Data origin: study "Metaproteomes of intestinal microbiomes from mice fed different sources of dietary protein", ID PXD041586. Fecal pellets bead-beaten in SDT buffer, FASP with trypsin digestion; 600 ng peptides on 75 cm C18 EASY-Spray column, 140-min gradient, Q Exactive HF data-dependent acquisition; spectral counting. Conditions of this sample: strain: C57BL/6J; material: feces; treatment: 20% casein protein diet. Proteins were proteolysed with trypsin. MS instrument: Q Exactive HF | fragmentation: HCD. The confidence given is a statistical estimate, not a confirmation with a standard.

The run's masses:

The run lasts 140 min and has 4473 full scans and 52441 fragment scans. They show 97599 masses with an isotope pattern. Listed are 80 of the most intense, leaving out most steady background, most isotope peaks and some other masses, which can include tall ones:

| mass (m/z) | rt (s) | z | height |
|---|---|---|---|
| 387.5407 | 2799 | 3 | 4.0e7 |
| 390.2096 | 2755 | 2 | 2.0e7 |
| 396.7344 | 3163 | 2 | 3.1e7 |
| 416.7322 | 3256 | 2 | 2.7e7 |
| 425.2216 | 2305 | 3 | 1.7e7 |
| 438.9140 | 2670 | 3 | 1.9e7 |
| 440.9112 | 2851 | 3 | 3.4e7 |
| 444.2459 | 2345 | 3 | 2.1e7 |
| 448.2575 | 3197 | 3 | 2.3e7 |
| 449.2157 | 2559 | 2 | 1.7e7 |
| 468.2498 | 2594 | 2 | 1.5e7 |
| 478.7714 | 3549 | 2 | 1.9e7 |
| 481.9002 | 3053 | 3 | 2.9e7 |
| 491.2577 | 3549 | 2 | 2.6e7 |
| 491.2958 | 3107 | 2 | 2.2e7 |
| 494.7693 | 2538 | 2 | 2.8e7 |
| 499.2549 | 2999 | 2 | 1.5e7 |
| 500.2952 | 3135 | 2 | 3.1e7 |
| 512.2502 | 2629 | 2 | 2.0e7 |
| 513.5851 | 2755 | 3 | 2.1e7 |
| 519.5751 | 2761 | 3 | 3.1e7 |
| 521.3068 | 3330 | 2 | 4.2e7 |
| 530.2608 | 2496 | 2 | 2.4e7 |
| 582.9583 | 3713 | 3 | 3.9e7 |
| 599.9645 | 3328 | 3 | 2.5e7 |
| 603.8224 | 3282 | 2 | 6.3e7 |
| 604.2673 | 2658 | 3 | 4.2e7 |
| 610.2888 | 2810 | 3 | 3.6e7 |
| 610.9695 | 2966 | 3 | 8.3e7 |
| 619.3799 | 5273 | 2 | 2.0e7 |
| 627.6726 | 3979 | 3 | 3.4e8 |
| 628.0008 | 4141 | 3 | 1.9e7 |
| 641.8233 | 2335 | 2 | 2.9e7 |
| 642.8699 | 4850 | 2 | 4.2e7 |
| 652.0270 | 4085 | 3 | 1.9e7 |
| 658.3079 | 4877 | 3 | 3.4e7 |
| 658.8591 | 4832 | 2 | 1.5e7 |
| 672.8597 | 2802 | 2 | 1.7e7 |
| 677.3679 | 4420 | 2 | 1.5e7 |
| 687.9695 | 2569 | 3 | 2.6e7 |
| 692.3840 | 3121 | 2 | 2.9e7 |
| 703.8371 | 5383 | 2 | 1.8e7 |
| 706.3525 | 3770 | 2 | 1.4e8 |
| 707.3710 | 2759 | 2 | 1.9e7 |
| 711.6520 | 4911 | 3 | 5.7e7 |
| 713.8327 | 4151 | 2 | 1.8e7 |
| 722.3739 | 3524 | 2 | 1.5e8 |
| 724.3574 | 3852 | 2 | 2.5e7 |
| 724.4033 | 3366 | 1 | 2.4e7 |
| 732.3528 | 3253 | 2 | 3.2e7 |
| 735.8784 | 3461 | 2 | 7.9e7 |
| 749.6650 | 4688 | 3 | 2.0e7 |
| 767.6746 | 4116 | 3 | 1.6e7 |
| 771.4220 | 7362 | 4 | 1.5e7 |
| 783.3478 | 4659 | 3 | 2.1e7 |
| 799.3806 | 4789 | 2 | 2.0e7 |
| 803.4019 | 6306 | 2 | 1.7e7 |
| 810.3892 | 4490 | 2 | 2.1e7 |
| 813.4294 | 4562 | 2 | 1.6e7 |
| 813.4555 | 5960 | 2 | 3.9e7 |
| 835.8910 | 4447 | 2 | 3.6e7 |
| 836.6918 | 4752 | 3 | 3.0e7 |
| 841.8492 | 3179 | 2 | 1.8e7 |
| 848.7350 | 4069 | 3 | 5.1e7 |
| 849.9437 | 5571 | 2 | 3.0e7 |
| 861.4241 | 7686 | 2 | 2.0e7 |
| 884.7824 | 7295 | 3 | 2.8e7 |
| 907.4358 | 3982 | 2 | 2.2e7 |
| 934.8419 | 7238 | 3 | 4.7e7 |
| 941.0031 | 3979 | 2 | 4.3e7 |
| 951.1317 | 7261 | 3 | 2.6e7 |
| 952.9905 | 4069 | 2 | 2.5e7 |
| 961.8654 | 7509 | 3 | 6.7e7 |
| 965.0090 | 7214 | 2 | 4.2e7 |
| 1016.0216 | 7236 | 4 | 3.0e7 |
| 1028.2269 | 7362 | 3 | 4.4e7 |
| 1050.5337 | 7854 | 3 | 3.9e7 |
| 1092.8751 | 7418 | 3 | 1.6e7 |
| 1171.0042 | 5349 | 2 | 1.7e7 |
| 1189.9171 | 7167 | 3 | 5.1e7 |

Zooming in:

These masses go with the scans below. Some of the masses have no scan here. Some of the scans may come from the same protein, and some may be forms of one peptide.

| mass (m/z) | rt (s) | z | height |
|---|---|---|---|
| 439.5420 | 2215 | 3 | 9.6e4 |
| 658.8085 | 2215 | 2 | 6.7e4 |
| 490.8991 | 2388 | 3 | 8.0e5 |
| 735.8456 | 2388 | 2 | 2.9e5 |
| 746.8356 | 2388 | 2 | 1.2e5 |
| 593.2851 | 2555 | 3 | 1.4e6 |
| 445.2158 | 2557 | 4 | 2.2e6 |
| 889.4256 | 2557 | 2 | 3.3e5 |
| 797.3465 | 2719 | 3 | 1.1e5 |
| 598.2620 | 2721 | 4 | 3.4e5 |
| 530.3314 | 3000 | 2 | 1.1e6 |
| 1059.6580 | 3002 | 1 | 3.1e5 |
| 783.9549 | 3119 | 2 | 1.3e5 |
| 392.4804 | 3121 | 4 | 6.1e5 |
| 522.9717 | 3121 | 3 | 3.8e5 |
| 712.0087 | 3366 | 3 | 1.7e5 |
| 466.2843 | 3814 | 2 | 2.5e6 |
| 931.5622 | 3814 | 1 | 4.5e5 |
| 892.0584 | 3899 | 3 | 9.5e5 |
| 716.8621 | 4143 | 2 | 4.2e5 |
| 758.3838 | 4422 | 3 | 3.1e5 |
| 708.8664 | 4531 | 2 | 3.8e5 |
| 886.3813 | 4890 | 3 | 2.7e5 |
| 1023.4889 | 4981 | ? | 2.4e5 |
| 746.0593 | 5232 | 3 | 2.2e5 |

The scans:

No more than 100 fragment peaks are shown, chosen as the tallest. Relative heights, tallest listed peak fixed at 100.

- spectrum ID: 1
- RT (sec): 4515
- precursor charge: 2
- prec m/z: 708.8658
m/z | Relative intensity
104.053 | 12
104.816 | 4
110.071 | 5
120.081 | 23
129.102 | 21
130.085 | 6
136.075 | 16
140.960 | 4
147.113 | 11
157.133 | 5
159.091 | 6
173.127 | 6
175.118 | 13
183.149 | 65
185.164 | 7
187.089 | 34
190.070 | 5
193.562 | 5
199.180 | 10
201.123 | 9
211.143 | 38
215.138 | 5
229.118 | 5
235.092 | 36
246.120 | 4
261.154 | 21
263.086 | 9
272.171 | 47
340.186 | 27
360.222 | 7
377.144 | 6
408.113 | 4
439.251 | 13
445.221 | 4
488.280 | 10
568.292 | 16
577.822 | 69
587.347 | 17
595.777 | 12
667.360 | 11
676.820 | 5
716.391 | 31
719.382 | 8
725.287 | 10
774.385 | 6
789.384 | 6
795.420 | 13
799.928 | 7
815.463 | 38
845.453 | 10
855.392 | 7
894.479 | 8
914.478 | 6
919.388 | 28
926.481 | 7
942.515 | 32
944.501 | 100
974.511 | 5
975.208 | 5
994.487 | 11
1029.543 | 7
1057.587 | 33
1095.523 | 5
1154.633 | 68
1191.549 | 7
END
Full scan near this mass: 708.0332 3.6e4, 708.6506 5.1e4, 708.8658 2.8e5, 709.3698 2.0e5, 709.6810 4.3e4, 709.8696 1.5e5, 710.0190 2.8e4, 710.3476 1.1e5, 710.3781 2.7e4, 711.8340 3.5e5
Sequence: MMPIEVEVQVNK (confidence 0.99)
Assigned peaks: 104.053: imm M, 129.102: y1-H2O+, 130.085: y1-NH3+, 147.113: y1+, 183.149: internal-PI-CO, 201.123: internal-EV-CO, 211.143: internal-PI, 229.118: internal-EV, 235.092: a2+, 261.154: y2+, 263.086: b2+, 340.186: internal-PIE, 360.222: y3+, 439.251: internal-PIEV, 488.280: y4+, 568.292: internal-PIEVE, 577.822: y10++, 587.347: y5+, 667.360: internal-PIEVEV, 716.391: y6+, 815.463: y7+, 926.481: y8-H2O+, 944.501: y8+, 1057.587: y9+, 1154.633: y10+

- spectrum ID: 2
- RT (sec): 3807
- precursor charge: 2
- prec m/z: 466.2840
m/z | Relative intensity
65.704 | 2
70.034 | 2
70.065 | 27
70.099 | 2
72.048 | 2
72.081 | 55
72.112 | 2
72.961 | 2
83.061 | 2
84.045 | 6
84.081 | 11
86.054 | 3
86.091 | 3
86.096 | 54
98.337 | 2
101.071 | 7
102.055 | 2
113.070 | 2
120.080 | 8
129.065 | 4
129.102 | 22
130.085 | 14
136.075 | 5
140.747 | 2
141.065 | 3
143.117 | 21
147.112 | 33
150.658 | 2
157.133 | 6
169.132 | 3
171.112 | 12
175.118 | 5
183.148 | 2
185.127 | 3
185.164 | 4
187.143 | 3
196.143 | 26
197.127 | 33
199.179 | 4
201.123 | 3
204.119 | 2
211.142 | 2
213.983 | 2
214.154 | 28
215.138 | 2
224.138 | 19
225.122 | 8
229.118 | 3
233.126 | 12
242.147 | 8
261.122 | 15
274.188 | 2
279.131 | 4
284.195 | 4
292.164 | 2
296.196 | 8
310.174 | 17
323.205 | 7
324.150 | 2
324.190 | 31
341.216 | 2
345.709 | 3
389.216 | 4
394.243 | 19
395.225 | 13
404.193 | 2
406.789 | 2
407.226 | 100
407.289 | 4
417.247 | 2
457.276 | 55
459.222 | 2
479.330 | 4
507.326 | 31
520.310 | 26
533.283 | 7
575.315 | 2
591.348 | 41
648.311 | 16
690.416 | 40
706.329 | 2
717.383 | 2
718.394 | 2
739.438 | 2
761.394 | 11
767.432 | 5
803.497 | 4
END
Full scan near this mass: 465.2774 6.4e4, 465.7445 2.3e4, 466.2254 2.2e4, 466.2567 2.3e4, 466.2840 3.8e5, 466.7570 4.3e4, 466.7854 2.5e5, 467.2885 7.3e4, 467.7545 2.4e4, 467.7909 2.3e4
Sequence: QLVALPYK (confidence 0.99)
Assigned peaks: 70.065: imm P, 72.081: imm V, 84.045: imm Q-NH3, 84.081: imm K-NH3, 86.096: imm L/I, 101.071: a1+, 129.102: y1-H2O+, 130.085: y1-NH3+, 136.075: imm Y, 143.117: internal-VA-CO, 147.112: y1+, 157.133: internal-AL-CO, 171.112: internal-VA, 183.148: internal-LP-CO, 185.127: internal-AL, 211.142: internal-LP, 214.154: a2+, 224.138: b2-H2O+, 225.122: b2-NH3+, 233.126: internal-PY-CO, 242.147: b2+, 261.122: internal-PY, 284.195: internal-LVA, 292.164: y2-H2O+, 310.174: y2+, 323.205: b3-H2O+, 324.190: b3-NH3+, 341.216: b3+, 345.709: y6++, 389.216: y3-H2O+, 394.243: b4-H2O+, 395.225: b4-NH3+, 407.226: y3+, 457.276: parent-H2O++, 507.326: b5-H2O+, 520.310: y4+, 591.348: y5+, 690.416: y6+, 803.497: y7+

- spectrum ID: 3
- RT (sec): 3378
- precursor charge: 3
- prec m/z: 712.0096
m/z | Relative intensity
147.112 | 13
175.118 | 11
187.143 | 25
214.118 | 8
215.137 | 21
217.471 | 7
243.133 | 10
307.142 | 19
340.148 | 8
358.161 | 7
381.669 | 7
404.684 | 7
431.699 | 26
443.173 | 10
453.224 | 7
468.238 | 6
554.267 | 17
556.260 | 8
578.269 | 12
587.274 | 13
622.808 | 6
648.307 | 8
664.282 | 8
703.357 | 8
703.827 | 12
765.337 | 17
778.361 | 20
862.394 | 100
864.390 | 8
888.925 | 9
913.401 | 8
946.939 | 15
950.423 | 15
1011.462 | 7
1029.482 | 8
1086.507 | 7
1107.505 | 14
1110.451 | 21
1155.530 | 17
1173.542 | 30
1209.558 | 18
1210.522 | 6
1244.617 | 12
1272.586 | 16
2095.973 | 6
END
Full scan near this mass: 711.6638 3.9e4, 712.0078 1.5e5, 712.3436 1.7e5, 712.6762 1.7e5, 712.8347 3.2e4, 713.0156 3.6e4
Sequence: IEDTRYPPGGSVPTDEIC[Carbamidomethyl]K (confidence 0.99)
Assigned peaks: 147.112: y1+, 215.137: a2+, 243.133: b2+, 307.142: y2+, 340.148: b3-H2O+, 358.161: b3+, 431.699: y7++, 443.173: internal-PTDE, 556.260: internal-PTDEI, 578.269: b11-H2O++, 587.274: b11++, 664.282: y5+, 765.337: y6+, 778.361: b6+, 862.394: y7+, 888.925: y16++, 1011.462: b9-H2O+, 1029.482: b9+, 1086.507: b10+, 1155.530: b11-H2O+, 1173.542: b11+, 1244.617: a12+, 1272.586: b12+

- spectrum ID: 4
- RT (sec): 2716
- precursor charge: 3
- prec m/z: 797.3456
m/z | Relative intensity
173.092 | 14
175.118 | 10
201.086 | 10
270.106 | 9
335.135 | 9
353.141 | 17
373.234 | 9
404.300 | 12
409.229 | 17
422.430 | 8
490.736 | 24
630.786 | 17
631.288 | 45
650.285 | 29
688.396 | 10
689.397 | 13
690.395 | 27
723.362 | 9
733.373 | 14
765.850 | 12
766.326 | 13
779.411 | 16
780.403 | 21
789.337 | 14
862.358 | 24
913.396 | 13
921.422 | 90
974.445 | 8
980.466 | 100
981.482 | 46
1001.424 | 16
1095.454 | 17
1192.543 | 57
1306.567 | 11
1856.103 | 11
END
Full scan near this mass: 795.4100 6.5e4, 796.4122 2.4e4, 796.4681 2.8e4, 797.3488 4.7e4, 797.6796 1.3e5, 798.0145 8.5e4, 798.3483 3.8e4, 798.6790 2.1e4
Sequence: EASTC[Carbamidomethyl]PDVSHNPDPC[Carbamidomethyl]SLNPHR (confidence 0.90)
Assigned peaks: 173.092: a2+, 175.118: y1+, 201.086: b2+, 270.106: b3-H2O+, 409.229: y3+, 490.736: y8++, 650.285: internal-PDVSHN, 765.850: y13++, 921.422: y16++, 980.466: y8+, 1001.424: y17++, 1095.454: y19++, 1192.543: y10+, 1306.567: y11+

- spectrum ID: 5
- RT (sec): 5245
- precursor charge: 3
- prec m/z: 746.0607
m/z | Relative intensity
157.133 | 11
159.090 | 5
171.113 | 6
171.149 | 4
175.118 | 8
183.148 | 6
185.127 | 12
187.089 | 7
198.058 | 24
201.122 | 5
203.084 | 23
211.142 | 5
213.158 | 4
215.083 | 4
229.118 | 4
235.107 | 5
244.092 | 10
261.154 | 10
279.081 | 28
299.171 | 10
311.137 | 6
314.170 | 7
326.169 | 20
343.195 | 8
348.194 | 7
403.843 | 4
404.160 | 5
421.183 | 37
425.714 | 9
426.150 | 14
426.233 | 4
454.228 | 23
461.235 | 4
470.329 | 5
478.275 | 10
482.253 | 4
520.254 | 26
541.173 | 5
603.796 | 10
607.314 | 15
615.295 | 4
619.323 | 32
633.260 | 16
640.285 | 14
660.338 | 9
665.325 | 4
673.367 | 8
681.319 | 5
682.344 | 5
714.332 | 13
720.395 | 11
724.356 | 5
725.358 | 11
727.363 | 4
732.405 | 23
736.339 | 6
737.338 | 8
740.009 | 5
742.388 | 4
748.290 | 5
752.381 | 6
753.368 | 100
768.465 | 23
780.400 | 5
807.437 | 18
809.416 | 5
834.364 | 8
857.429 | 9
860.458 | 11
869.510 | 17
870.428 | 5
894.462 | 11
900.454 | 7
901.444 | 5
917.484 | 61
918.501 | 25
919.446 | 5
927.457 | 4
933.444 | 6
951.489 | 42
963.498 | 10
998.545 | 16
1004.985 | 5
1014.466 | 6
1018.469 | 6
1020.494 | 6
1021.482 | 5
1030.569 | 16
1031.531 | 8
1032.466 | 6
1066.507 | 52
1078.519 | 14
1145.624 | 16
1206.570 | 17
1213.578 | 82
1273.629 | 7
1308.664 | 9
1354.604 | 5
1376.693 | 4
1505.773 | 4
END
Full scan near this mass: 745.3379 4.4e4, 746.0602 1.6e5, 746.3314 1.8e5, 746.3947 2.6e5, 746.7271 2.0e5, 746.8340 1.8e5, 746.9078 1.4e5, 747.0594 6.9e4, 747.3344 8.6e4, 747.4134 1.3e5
Sequence: AVMHSNIPLDQLGQIVVC[Carbamidomethyl]NK (confidence 0.99)
Assigned peaks: 171.113: b2+, 261.154: y2+, 299.171: internal-QLG, 326.169: internal-PLD, 404.160: y3-NH3+, 421.183: y3+, 425.714: b8++, 454.228: internal-PLDQ, 482.253: b9++, 520.254: y4+, 603.796: b11++, 619.323: y5+, 640.285: b6+, 660.338: b12++, 732.405: y6+, 736.339: b7-NH3+, 742.388: y13++, 753.368: b7+, 809.416: b15++, 860.458: y7+, 900.454: y8-NH3+, 917.484: y8+, 963.498: b9+, 1030.569: y9+, 1078.519: b10+, 1206.570: b11+, 1273.629: y11+, 1376.693: b13+

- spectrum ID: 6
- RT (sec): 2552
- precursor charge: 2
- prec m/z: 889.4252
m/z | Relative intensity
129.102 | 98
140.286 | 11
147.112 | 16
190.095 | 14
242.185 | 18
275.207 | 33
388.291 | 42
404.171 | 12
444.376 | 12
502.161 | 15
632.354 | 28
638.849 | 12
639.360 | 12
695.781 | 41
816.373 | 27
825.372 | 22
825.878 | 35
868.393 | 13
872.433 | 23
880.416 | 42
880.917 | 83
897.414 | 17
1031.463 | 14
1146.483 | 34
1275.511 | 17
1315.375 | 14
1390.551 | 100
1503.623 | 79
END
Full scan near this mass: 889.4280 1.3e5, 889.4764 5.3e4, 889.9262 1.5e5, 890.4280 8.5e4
Sequence: C[Carbamidomethyl]PEDRPIYDEDLKK (confidence 0.99)
Assigned peaks: 129.102: y1-H2O+, 147.112: y1+, 242.185: internal-LK, 275.207: y2+, 388.291: y3+, 502.161: b4+, 632.354: y5+, 638.849: y10++, 695.781: b11++, 816.373: b13++, 868.393: b7+, 880.416: parent-H2O++, 880.917: parent-NH3++, 1031.463: b8+, 1146.483: b9+, 1275.511: b10+, 1390.551: b11+, 1503.623: b12+

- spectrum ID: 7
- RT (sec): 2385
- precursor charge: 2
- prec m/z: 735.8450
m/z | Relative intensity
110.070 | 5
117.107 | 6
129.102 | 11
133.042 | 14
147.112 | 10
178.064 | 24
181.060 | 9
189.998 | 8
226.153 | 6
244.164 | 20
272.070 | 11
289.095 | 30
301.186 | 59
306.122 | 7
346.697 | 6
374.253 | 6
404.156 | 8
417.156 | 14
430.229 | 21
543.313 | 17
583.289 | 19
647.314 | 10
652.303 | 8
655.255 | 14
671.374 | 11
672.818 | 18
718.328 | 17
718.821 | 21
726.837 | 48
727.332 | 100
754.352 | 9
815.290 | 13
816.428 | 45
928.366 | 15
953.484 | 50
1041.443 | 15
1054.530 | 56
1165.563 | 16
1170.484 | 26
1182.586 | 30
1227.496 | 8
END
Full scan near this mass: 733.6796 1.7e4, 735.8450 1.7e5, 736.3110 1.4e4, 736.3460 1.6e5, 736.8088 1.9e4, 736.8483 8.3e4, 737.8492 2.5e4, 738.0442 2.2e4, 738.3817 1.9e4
Sequence: C[Carbamidomethyl]QQTHC[Carbamidomethyl]IIEGPK (confidence 0.99)
Assigned peaks: 110.070: imm H, 129.102: y1-H2O+, 133.042: a1+, 147.112: y1+, 226.153: y2-H2O+, 244.164: y2+, 272.070: b2-NH3+, 289.095: b2+, 301.186: y3+, 417.156: b3+, 430.229: y4+, 543.313: y5+, 583.289: y10-NH3++, 647.314: y11-NH3++, 655.255: b5+, 726.837: parent-H2O++, 727.332: parent-NH3++, 815.290: b6+, 816.428: y7+, 928.366: b7+, 953.484: y8+, 1041.443: b8+, 1054.530: y9+, 1165.563: y10-NH3+, 1170.484: b9+, 1182.586: y10+

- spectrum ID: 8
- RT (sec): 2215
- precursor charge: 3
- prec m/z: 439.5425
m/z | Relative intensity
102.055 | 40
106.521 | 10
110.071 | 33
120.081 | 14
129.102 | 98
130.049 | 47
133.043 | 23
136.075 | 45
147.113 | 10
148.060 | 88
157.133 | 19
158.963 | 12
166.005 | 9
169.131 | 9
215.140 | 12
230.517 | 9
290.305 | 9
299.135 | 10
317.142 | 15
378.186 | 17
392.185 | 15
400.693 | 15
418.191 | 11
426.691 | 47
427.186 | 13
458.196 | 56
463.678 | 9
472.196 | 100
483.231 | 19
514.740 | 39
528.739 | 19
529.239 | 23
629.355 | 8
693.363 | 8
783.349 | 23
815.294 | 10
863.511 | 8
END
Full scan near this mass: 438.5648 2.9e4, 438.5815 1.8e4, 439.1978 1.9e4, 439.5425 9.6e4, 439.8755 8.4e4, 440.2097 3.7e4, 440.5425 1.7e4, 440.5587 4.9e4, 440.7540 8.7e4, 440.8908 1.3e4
Sequence: KC[Carbamidomethyl]QQTHC[Carbamidomethyl]IIE (confidence 0.99)
Assigned peaks: 102.055: imm E, 110.071: imm H, 130.049: y1-H2O+, 133.043: imm C(cam), 148.060: y1+, 392.185: b6++, 463.678: b7-NH3++, 472.196: b7++, 514.740: y8++, 528.739: b8++, 529.239: b8++ isotope, 783.349: b6+

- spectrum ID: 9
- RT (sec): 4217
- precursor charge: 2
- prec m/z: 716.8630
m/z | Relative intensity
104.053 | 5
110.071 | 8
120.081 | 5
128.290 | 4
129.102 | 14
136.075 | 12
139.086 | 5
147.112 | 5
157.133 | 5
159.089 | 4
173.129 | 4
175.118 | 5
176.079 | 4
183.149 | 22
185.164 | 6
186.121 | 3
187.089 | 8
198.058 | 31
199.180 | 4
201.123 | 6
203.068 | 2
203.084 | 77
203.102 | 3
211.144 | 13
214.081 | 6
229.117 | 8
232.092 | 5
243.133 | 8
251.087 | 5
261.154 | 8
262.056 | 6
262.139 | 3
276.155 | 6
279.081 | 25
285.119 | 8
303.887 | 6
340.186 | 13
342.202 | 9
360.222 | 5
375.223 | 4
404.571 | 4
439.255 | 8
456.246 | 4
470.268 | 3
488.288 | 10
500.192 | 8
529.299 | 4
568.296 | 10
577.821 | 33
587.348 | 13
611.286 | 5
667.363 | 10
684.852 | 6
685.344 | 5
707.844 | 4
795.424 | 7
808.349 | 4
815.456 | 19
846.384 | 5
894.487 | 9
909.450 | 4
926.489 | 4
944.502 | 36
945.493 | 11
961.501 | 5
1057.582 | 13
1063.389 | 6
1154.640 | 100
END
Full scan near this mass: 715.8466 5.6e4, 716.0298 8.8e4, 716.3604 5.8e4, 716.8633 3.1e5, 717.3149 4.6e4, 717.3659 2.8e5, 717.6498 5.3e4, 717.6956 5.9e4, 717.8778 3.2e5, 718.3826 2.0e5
Compared with scan 1, the neutral mass is about 15.99 Da heavier. Recurring here: scan 1's y2+, y3+, y5+, y7+, y8+, y9+, y10+ and y10++. Shifted by that mass: that scan's b2+ to 279.081.
Sequence: MM[Oxidation]PIEVEVQVNK (confidence 0.70); alternatively M[Oxidation]MPIEVEVQVNK (confidence 0.30)
These differ only in where the modification sits.
Assigned peaks for the first candidate: 104.053: imm M, 129.102: y1-H2O+, 147.112: y1+, 183.149: internal-PI-CO, 201.123: internal-EV-CO, 211.144: internal-PI, 229.117: internal-EV, 243.133: internal-IE, 251.087: a2+, 261.154: y2+, 279.081: b2+, 340.186: internal-PIE, 342.202: internal-IEV, 360.222: y3+, 439.255: internal-PIEV, 456.246: internal-VEVQ, 470.268: y4-H2O+, 529.299: y9++, 568.296: internal-PIEVE, 577.821: y10++, 587.348: y5+, 667.363: internal-PIEVEV, 815.456: y7+, 926.489: y8-H2O+, 944.502: y8+, 1057.582: y9+, 1154.640: y10+

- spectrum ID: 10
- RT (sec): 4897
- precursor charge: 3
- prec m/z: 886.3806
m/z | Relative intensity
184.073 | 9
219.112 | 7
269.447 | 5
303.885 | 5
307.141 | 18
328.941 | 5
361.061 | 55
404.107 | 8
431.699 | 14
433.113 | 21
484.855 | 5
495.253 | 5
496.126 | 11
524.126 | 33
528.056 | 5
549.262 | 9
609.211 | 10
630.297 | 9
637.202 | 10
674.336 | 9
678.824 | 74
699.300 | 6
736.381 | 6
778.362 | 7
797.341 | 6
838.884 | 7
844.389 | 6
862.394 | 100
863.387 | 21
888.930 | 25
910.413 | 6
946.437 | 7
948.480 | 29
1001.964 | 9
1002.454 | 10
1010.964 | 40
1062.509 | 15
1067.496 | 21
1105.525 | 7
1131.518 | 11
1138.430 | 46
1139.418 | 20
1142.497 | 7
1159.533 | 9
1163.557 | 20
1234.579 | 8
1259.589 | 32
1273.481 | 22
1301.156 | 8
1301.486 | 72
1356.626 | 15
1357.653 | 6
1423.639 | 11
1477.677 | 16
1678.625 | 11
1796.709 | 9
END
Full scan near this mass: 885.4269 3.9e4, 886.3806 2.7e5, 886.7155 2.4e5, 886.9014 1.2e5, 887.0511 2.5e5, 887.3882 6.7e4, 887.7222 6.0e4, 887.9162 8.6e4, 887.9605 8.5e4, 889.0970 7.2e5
Compared with scan 3, the neutral mass is about 523.11 Da heavier. Recurring here: that scan's y2+, y7+, y7++ and y16++. Shifted by that mass: that scan's b6+ to 1301.486 (b10+ here).
Sequence: C[Pyro-carbamidomethyl]GC[Carbamidomethyl]YIEDTRYPPGGSVPTDEIC[Carbamidomethyl]K (confidence 0.75)
Assigned peaks: 307.141: y2+, 361.061: b3+, 431.699: y7++, 495.253: internal-PPGGSV, 496.126: a4+, 524.126: b4+, 549.262: y4+, 609.211: a5+, 630.297: y12++, 637.202: b5+, 678.824: y13++, 844.389: y7-H2O+, 862.394: y7+, 888.930: y16++, 946.437: y17++, 1001.964: y18-H2O++, 1002.454: y18-NH3++, 1010.964: y18++, 1067.496: y19++, 1105.525: y10+, 1138.430: b9+, 1259.589: y12+, 1301.486: b10+, 1356.626: y13+, 1678.625: b15-H2O+

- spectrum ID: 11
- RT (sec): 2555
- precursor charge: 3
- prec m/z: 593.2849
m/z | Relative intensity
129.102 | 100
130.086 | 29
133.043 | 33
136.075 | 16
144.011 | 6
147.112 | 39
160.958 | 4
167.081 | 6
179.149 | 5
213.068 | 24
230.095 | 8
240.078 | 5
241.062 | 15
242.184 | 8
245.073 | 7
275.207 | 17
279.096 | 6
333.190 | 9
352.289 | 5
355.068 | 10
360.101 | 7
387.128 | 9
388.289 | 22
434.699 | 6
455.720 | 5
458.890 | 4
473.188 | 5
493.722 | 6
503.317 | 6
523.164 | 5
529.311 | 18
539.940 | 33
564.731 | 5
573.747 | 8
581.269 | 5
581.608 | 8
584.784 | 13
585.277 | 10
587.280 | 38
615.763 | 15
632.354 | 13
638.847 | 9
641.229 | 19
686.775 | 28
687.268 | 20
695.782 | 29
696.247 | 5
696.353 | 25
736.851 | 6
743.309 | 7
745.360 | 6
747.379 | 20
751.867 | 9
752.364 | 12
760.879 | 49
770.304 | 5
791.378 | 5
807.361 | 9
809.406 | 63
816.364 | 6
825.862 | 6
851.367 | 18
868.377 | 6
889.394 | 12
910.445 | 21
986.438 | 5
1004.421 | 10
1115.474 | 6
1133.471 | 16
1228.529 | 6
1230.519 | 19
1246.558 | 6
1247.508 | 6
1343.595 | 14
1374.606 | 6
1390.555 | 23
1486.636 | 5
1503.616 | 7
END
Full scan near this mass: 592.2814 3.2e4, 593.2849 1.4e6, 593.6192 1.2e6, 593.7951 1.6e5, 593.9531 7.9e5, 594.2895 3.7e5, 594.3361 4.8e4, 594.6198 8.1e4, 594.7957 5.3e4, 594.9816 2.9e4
Same neutral mass as scan 6, at another charge and at about the same time. Shared peaks include scan 6's b11++, b12+, b13++, y1+, y2+, y3+, y5+ and y10++.
Sequence: C[Carbamidomethyl]PEDRPIYDEDLKK (confidence 0.99)
Assigned peaks: 129.102: y1-H2O+, 130.086: y1-NH3+, 133.043: a1+, 136.075: imm Y, 147.112: y1+, 230.095: a2+, 240.078: b2-H2O+, 242.184: internal-LK, 245.073: internal-ED, 275.207: y2+, 279.096: internal-YD, 360.101: internal-DED, 387.128: b3+, 388.289: y3+, 434.699: b7++, 455.720: y7++, 503.317: y4+, 523.164: internal-YDED, 539.940: y13+++, 564.731: b9-H2O++, 573.747: b9++, 587.280: parent-H2O+++, 632.354: y5+, 638.847: y10++, 641.229: b5-NH3+, 686.775: b11-H2O++, 687.268: b11-NH3++, 695.782: b11++, 696.353: y11++, 743.309: b12-H2O++, 747.379: y6+, 751.867: y12-H2O++, 752.364: y12-NH3++, 760.879: y12++, 807.361: b13-H2O++, 809.406: y13++, 816.364: b13++, 851.367: b7-NH3+, 868.377: b7+, 910.445: y7+, 1390.555: b11+, 1486.636: b12-NH3+, 1503.616: b12+

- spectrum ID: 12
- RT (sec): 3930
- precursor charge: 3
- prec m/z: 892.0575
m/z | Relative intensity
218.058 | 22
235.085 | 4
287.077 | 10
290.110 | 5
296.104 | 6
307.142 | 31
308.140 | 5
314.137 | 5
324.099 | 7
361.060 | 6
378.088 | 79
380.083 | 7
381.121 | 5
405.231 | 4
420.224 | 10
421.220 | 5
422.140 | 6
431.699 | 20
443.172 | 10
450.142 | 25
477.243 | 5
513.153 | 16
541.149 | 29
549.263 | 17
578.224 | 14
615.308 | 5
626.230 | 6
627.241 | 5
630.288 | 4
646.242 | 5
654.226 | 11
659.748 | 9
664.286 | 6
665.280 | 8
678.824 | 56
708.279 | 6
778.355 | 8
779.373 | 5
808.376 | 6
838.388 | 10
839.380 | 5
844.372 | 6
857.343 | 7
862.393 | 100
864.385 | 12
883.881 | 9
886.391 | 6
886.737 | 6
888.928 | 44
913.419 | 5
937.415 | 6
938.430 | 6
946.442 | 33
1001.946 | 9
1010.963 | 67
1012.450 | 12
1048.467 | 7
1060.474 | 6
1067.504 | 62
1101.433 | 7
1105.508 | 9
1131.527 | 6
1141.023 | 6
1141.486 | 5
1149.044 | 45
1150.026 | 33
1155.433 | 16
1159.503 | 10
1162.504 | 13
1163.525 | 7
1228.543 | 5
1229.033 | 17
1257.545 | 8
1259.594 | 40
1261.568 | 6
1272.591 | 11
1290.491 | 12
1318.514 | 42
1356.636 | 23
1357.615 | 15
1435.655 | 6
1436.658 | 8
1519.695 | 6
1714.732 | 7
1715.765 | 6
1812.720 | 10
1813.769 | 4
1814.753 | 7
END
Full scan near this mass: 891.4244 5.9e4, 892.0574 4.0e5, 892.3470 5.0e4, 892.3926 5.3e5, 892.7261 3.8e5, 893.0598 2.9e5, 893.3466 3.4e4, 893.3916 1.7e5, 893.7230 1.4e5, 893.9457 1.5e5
Against scan 3, the neutral mass is about 540.14 Da heavier. Shared peaks include that scan's y2+, y5+, y7+, y7++ and y16++. Moved by the same mass, divided by the ion's charge: scan 3's b6+ to 1318.514 (b10+ here), b11++ to 857.343 (b15++ here), b12+ to 1812.720 (b16+ here).
Sequence: C[Carbamidomethyl]GC[Carbamidomethyl]YIEDTRYPPGGSVPTDEIC[Carbamidomethyl]K (confidence 0.99)
Assigned peaks: 218.058: b2+, 290.110: y2-NH3+, 296.104: internal-C[Carbamidomethyl]Y-CO, 307.142: y2+, 324.099: internal-C[Carbamidomethyl]Y, 378.088: b3+, 381.121: internal-GC[Carbamidomethyl]Y, 420.224: y3+, 431.699: y7++, 443.172: internal-PTDE, 513.153: a4+, 541.149: b4+, 549.263: y4+, 578.224: b9++, 630.288: y12++, 654.226: b5+, 659.748: b10++, 664.286: y5+, 678.824: y13++, 708.279: b11++, 838.388: y15++, 844.372: y7-H2O+, 857.343: b15++, 862.393: y7+, 886.391: parent-NH3+++, 888.928: y16++, 946.442: y17++, 1001.946: y18-H2O++, 1010.963: y18++, 1067.504: y19++, 1105.508: y10+, 1149.044: y20++, 1155.433: b9+, 1229.033: y21++, 1257.545: y22++, 1259.594: y12+, 1318.514: b10+, 1356.636: y13+, 1519.695: y14+, 1812.720: b16+

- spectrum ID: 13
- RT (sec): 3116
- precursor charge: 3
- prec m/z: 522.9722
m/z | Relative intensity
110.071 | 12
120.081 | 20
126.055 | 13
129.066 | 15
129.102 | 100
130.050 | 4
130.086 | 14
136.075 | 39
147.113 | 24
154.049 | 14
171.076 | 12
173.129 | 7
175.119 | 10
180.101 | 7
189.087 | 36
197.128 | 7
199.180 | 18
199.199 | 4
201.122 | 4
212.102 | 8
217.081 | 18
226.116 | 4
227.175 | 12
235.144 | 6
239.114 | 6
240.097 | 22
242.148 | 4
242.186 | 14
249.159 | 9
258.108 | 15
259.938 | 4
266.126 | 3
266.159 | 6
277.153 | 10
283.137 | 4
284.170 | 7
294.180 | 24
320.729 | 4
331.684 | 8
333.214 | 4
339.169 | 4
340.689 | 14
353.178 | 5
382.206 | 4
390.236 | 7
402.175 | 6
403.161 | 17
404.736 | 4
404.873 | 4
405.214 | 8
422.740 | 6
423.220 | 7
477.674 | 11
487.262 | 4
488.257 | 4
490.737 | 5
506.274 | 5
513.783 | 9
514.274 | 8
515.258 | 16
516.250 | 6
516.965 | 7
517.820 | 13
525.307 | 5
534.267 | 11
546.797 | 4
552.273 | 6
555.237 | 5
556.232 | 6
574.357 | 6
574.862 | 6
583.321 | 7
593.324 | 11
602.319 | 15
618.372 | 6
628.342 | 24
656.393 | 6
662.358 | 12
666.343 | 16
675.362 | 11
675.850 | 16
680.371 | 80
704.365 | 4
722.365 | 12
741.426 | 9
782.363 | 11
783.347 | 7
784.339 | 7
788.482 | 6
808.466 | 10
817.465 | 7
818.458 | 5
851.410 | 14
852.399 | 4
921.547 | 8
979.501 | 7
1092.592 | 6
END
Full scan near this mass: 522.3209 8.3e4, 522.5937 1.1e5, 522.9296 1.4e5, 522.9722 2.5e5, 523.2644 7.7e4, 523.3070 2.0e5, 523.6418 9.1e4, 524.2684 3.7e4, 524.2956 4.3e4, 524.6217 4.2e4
Sequence: QQYIILKPGEIHK (confidence 0.99)
Assigned peaks: 110.071: imm H, 129.102: y1-H2O+, 130.086: y1-NH3+, 136.075: imm Y, 147.113: y1+, 239.114: b2-H2O+, 240.097: b2-NH3+, 266.159: y2-H2O+, 284.170: y2+, 331.684: y6-H2O++, 340.689: y6++, 390.236: internal-YII, 402.175: b3-H2O+, 403.161: b3-NH3+, 404.736: y7++, 405.214: internal-QYI, 515.258: b4-H2O+, 516.965: parent-H2O+++, 517.820: y9++, 534.267: internal-PGEIH, 574.357: y10++, 574.862: y10++ isotope, 583.321: y5+, 628.342: b5-H2O+, 662.358: y6-H2O+, 680.371: y6+, 741.426: b6-H2O+, 808.466: y7+, 921.547: y8+

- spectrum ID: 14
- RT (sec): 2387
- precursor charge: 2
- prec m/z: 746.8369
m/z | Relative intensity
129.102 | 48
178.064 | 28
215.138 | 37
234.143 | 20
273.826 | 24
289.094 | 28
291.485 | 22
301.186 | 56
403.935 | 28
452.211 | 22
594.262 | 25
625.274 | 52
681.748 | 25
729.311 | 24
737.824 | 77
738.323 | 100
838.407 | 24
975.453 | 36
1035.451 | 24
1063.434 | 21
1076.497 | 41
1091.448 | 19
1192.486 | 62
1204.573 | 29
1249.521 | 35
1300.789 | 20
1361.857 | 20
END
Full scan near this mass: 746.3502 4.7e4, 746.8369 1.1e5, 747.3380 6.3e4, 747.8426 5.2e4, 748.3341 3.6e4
Against scan 7, this peptide measures about 21.98 Da heavier. Shared peaks include scan 7's b2+ and y3+. Shifted by that mass: that scan's b9+ to 1192.486, y4+ to 452.211, y7+ to 838.407, y8+ to 975.453, y9+ to 1076.497.
Sequence: C[Carbamidomethyl]QQTHC[Carbamidomethyl]IIEGPK and a sodium ion in place of a proton (+21.982 Da), position not fixed by the fragments (confidence 0.90)
Assigned peaks: 129.102: y1-H2O+, 289.094: b2+, 301.186: y3+, 452.211: y4+, 737.824: parent-H2O++, 738.323: parent-NH3++, 838.407: y7+, 975.453: y8+, 1076.497: y9+, 1192.486: b9+, 1204.573: y10+, 1249.521: b10+

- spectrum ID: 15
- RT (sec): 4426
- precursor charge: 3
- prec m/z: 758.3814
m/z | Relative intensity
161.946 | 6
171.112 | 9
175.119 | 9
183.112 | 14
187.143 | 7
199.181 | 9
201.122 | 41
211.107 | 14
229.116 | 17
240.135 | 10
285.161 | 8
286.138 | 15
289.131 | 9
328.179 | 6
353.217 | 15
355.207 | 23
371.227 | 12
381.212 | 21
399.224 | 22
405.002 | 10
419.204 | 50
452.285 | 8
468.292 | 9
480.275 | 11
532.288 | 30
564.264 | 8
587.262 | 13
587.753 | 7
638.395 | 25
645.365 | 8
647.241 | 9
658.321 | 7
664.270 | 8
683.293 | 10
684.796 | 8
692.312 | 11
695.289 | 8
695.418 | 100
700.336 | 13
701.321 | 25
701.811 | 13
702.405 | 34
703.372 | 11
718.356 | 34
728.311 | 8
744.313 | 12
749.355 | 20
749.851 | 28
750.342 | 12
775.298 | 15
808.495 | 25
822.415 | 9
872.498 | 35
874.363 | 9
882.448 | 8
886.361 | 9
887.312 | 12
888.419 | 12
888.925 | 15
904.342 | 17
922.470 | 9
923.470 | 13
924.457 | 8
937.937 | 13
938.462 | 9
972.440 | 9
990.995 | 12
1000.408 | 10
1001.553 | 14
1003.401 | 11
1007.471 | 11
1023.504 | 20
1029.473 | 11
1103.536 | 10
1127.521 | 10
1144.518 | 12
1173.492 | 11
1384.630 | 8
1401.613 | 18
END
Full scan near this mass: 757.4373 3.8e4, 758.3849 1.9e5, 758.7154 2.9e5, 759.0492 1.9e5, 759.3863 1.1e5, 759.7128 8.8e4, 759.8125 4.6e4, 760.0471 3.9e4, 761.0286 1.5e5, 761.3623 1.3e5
Sequence: EVGLVC[Carbamidomethyl]KNEDQEIGGIIPM[Oxidation]R (confidence 0.99)
Assigned peaks: 175.119: y1+, 201.122: a2+, 211.107: b2-H2O+, 229.116: b2+, 286.138: b3+, 355.207: y3-CH4SO+, 371.227: a4+, 381.212: b4-H2O+, 399.224: b4+, 419.204: y3+, 468.292: y4-CH4SO+, 480.275: b5-H2O+, 532.288: y4+, 564.264: b10-NH3++, 638.395: y6-CH4SO+, 645.365: y5+, 658.321: b6+, 692.312: b12-H2O++, 695.418: y7-CH4SO+, 701.321: b12++, 702.405: y6+, 749.355: b13-NH3++, 749.851: b13-NH3++ isotope, 808.495: y8-CH4SO+, 872.498: y8+, 882.448: b8-H2O+, 888.419: y15++, 888.925: y15++ isotope, 937.937: y16++, 1001.553: y9+, 1127.521: b10-NH3+, 1144.518: b10+, 1384.630: b12-NH3+, 1401.613: b12+

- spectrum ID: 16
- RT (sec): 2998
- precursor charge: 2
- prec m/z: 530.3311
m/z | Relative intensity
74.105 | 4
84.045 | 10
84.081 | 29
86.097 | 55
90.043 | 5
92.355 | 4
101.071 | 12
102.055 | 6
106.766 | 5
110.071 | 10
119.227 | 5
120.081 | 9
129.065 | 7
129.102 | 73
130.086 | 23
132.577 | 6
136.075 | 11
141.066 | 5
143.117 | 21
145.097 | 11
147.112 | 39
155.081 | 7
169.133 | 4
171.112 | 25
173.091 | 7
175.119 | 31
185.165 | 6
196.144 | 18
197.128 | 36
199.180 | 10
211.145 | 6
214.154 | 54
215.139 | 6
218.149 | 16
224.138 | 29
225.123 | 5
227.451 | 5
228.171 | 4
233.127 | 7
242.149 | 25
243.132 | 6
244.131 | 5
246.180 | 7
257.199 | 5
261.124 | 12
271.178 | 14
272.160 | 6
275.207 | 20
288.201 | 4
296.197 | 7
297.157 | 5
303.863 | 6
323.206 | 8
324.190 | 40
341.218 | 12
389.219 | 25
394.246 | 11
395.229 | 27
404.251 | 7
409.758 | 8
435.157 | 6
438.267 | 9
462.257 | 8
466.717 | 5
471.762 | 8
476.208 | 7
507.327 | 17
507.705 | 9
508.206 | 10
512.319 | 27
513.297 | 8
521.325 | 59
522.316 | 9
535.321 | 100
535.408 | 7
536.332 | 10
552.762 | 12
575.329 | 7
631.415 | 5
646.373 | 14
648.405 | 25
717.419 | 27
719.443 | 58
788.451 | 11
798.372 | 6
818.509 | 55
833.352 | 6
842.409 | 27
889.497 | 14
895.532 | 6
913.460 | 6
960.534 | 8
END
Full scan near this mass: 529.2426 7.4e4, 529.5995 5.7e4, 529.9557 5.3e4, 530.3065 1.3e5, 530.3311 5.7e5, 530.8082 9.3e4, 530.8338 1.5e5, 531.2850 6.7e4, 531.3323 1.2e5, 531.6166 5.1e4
Against scan 2, the neutral mass is about 128.09 Da heavier. The peaks in common include scan 2's b2+, b3+ and y1+. Shifted by that mass: scan 2's y2+ to 438.267 (y3+ here), y3+ to 535.321 (y4+ here), y4+ to 648.405 (y5+ here), y5+ to 719.443 (y6+ here), y6+ to 818.509 (y7+ here).
Sequence: QLVALPYKK (confidence 0.99)
Assigned peaks: 84.045: imm Q-NH3, 84.081: imm K-NH3, 86.097: imm L/I, 101.071: a1+, 129.102: y1-H2O+, 130.086: y1-NH3+, 136.075: imm Y, 143.117: internal-VA-CO, 147.112: y1+, 171.112: internal-VA, 211.145: internal-LP, 214.154: a2+, 224.138: b2-H2O+, 225.123: b2-NH3+, 233.127: internal-PY-CO, 242.149: b2+, 257.199: y2-H2O+, 261.124: internal-PY, 275.207: y2+, 323.206: b3-H2O+, 324.190: b3-NH3+, 341.218: b3+, 389.219: internal-PYK, 394.246: b4-H2O+, 395.229: b4-NH3+, 409.758: y7++, 438.267: y3+, 507.327: b5-H2O+, 521.325: parent-H2O++, 535.321: y4+, 648.405: y5+, 719.443: y6+, 818.509: y7+, 895.532: b8-H2O+

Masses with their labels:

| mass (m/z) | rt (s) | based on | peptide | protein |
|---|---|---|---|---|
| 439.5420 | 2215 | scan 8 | KC[Carbamidomethyl]QQTHC[Carbamidomethyl]IIE | Muc2 |
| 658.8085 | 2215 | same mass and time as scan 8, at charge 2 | KC[Carbamidomethyl]QQTHC[Carbamidomethyl]IIE | Muc2 |
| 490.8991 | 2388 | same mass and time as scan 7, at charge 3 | C[Carbamidomethyl]QQTHC[Carbamidomethyl]IIEGPK | Muc2 |
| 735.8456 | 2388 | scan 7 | C[Carbamidomethyl]QQTHC[Carbamidomethyl]IIEGPK | Muc2 |
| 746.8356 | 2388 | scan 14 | C[Carbamidomethyl]QQTHC[Carbamidomethyl]IIEGPK, carrying a sodium ion in place of a proton (+21.982 Da) at an undetermined site | Muc2 |
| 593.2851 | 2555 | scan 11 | C[Carbamidomethyl]PEDRPIYDEDLKK | Muc2 |
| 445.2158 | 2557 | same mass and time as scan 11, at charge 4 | C[Carbamidomethyl]PEDRPIYDEDLKK | Muc2 |
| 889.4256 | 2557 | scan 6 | C[Carbamidomethyl]PEDRPIYDEDLKK | Muc2 |
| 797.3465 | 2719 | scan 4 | EASTC[Carbamidomethyl]PDVSHNPDPC[Carbamidomethyl]SLNPHR | Muc2 |
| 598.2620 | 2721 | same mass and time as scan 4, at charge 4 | EASTC[Carbamidomethyl]PDVSHNPDPC[Carbamidomethyl]SLNPHR | Muc2 |
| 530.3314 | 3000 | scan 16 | QLVALPYKK | Muc2 |
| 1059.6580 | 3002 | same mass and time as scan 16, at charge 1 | QLVALPYKK | Muc2 |
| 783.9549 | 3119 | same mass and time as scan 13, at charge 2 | QQYIILKPGEIHK | Muc2 |
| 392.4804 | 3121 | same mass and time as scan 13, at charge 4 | QQYIILKPGEIHK | Muc2 |
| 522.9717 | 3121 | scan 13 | QQYIILKPGEIHK | Muc2 |
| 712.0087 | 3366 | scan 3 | IEDTRYPPGGSVPTDEIC[Carbamidomethyl]K | Muc2 |
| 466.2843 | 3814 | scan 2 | QLVALPYK | Muc2 |
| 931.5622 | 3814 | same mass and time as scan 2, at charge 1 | QLVALPYK | Muc2 |
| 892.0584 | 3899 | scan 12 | C[Carbamidomethyl]GC[Carbamidomethyl]YIEDTRYPPGGSVPTDEIC[Carbamidomethyl]K | Muc2 |
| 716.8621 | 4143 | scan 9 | MM[Oxidation]PIEVEVQVNK (site uncertain) | Muc2 |
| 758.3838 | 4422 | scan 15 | EVGLVC[Carbamidomethyl]KNEDQEIGGIIPM[Oxidation]R | Muc2 |
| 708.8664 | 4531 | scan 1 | MMPIEVEVQVNK | Muc2 |
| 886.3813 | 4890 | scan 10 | C[Pyro-carbamidomethyl]GC[Carbamidomethyl]YIEDTRYPPGGSVPTDEIC[Carbamidomethyl]K (uncertain) | Muc2, if the peptide is right |
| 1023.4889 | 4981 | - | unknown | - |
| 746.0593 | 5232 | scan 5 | AVMHSNIPLDQLGQIVVC[Carbamidomethyl]NK | Muc2 |

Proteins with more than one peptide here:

- Scans 1, 2, 3, 4, 5, 6, 7, 8, 9, 11, 12, 13, 14, 15 and 16: 12 peptides of Mucin-2 (Muc2, Q80Z19, Mus musculus). These scans cover residues 1021-1041, 1165-1178, 1185-1207, 2915-2954, 3956-3976 and 4385-4410 of its 4576 residues. Scan 10 may belong here too.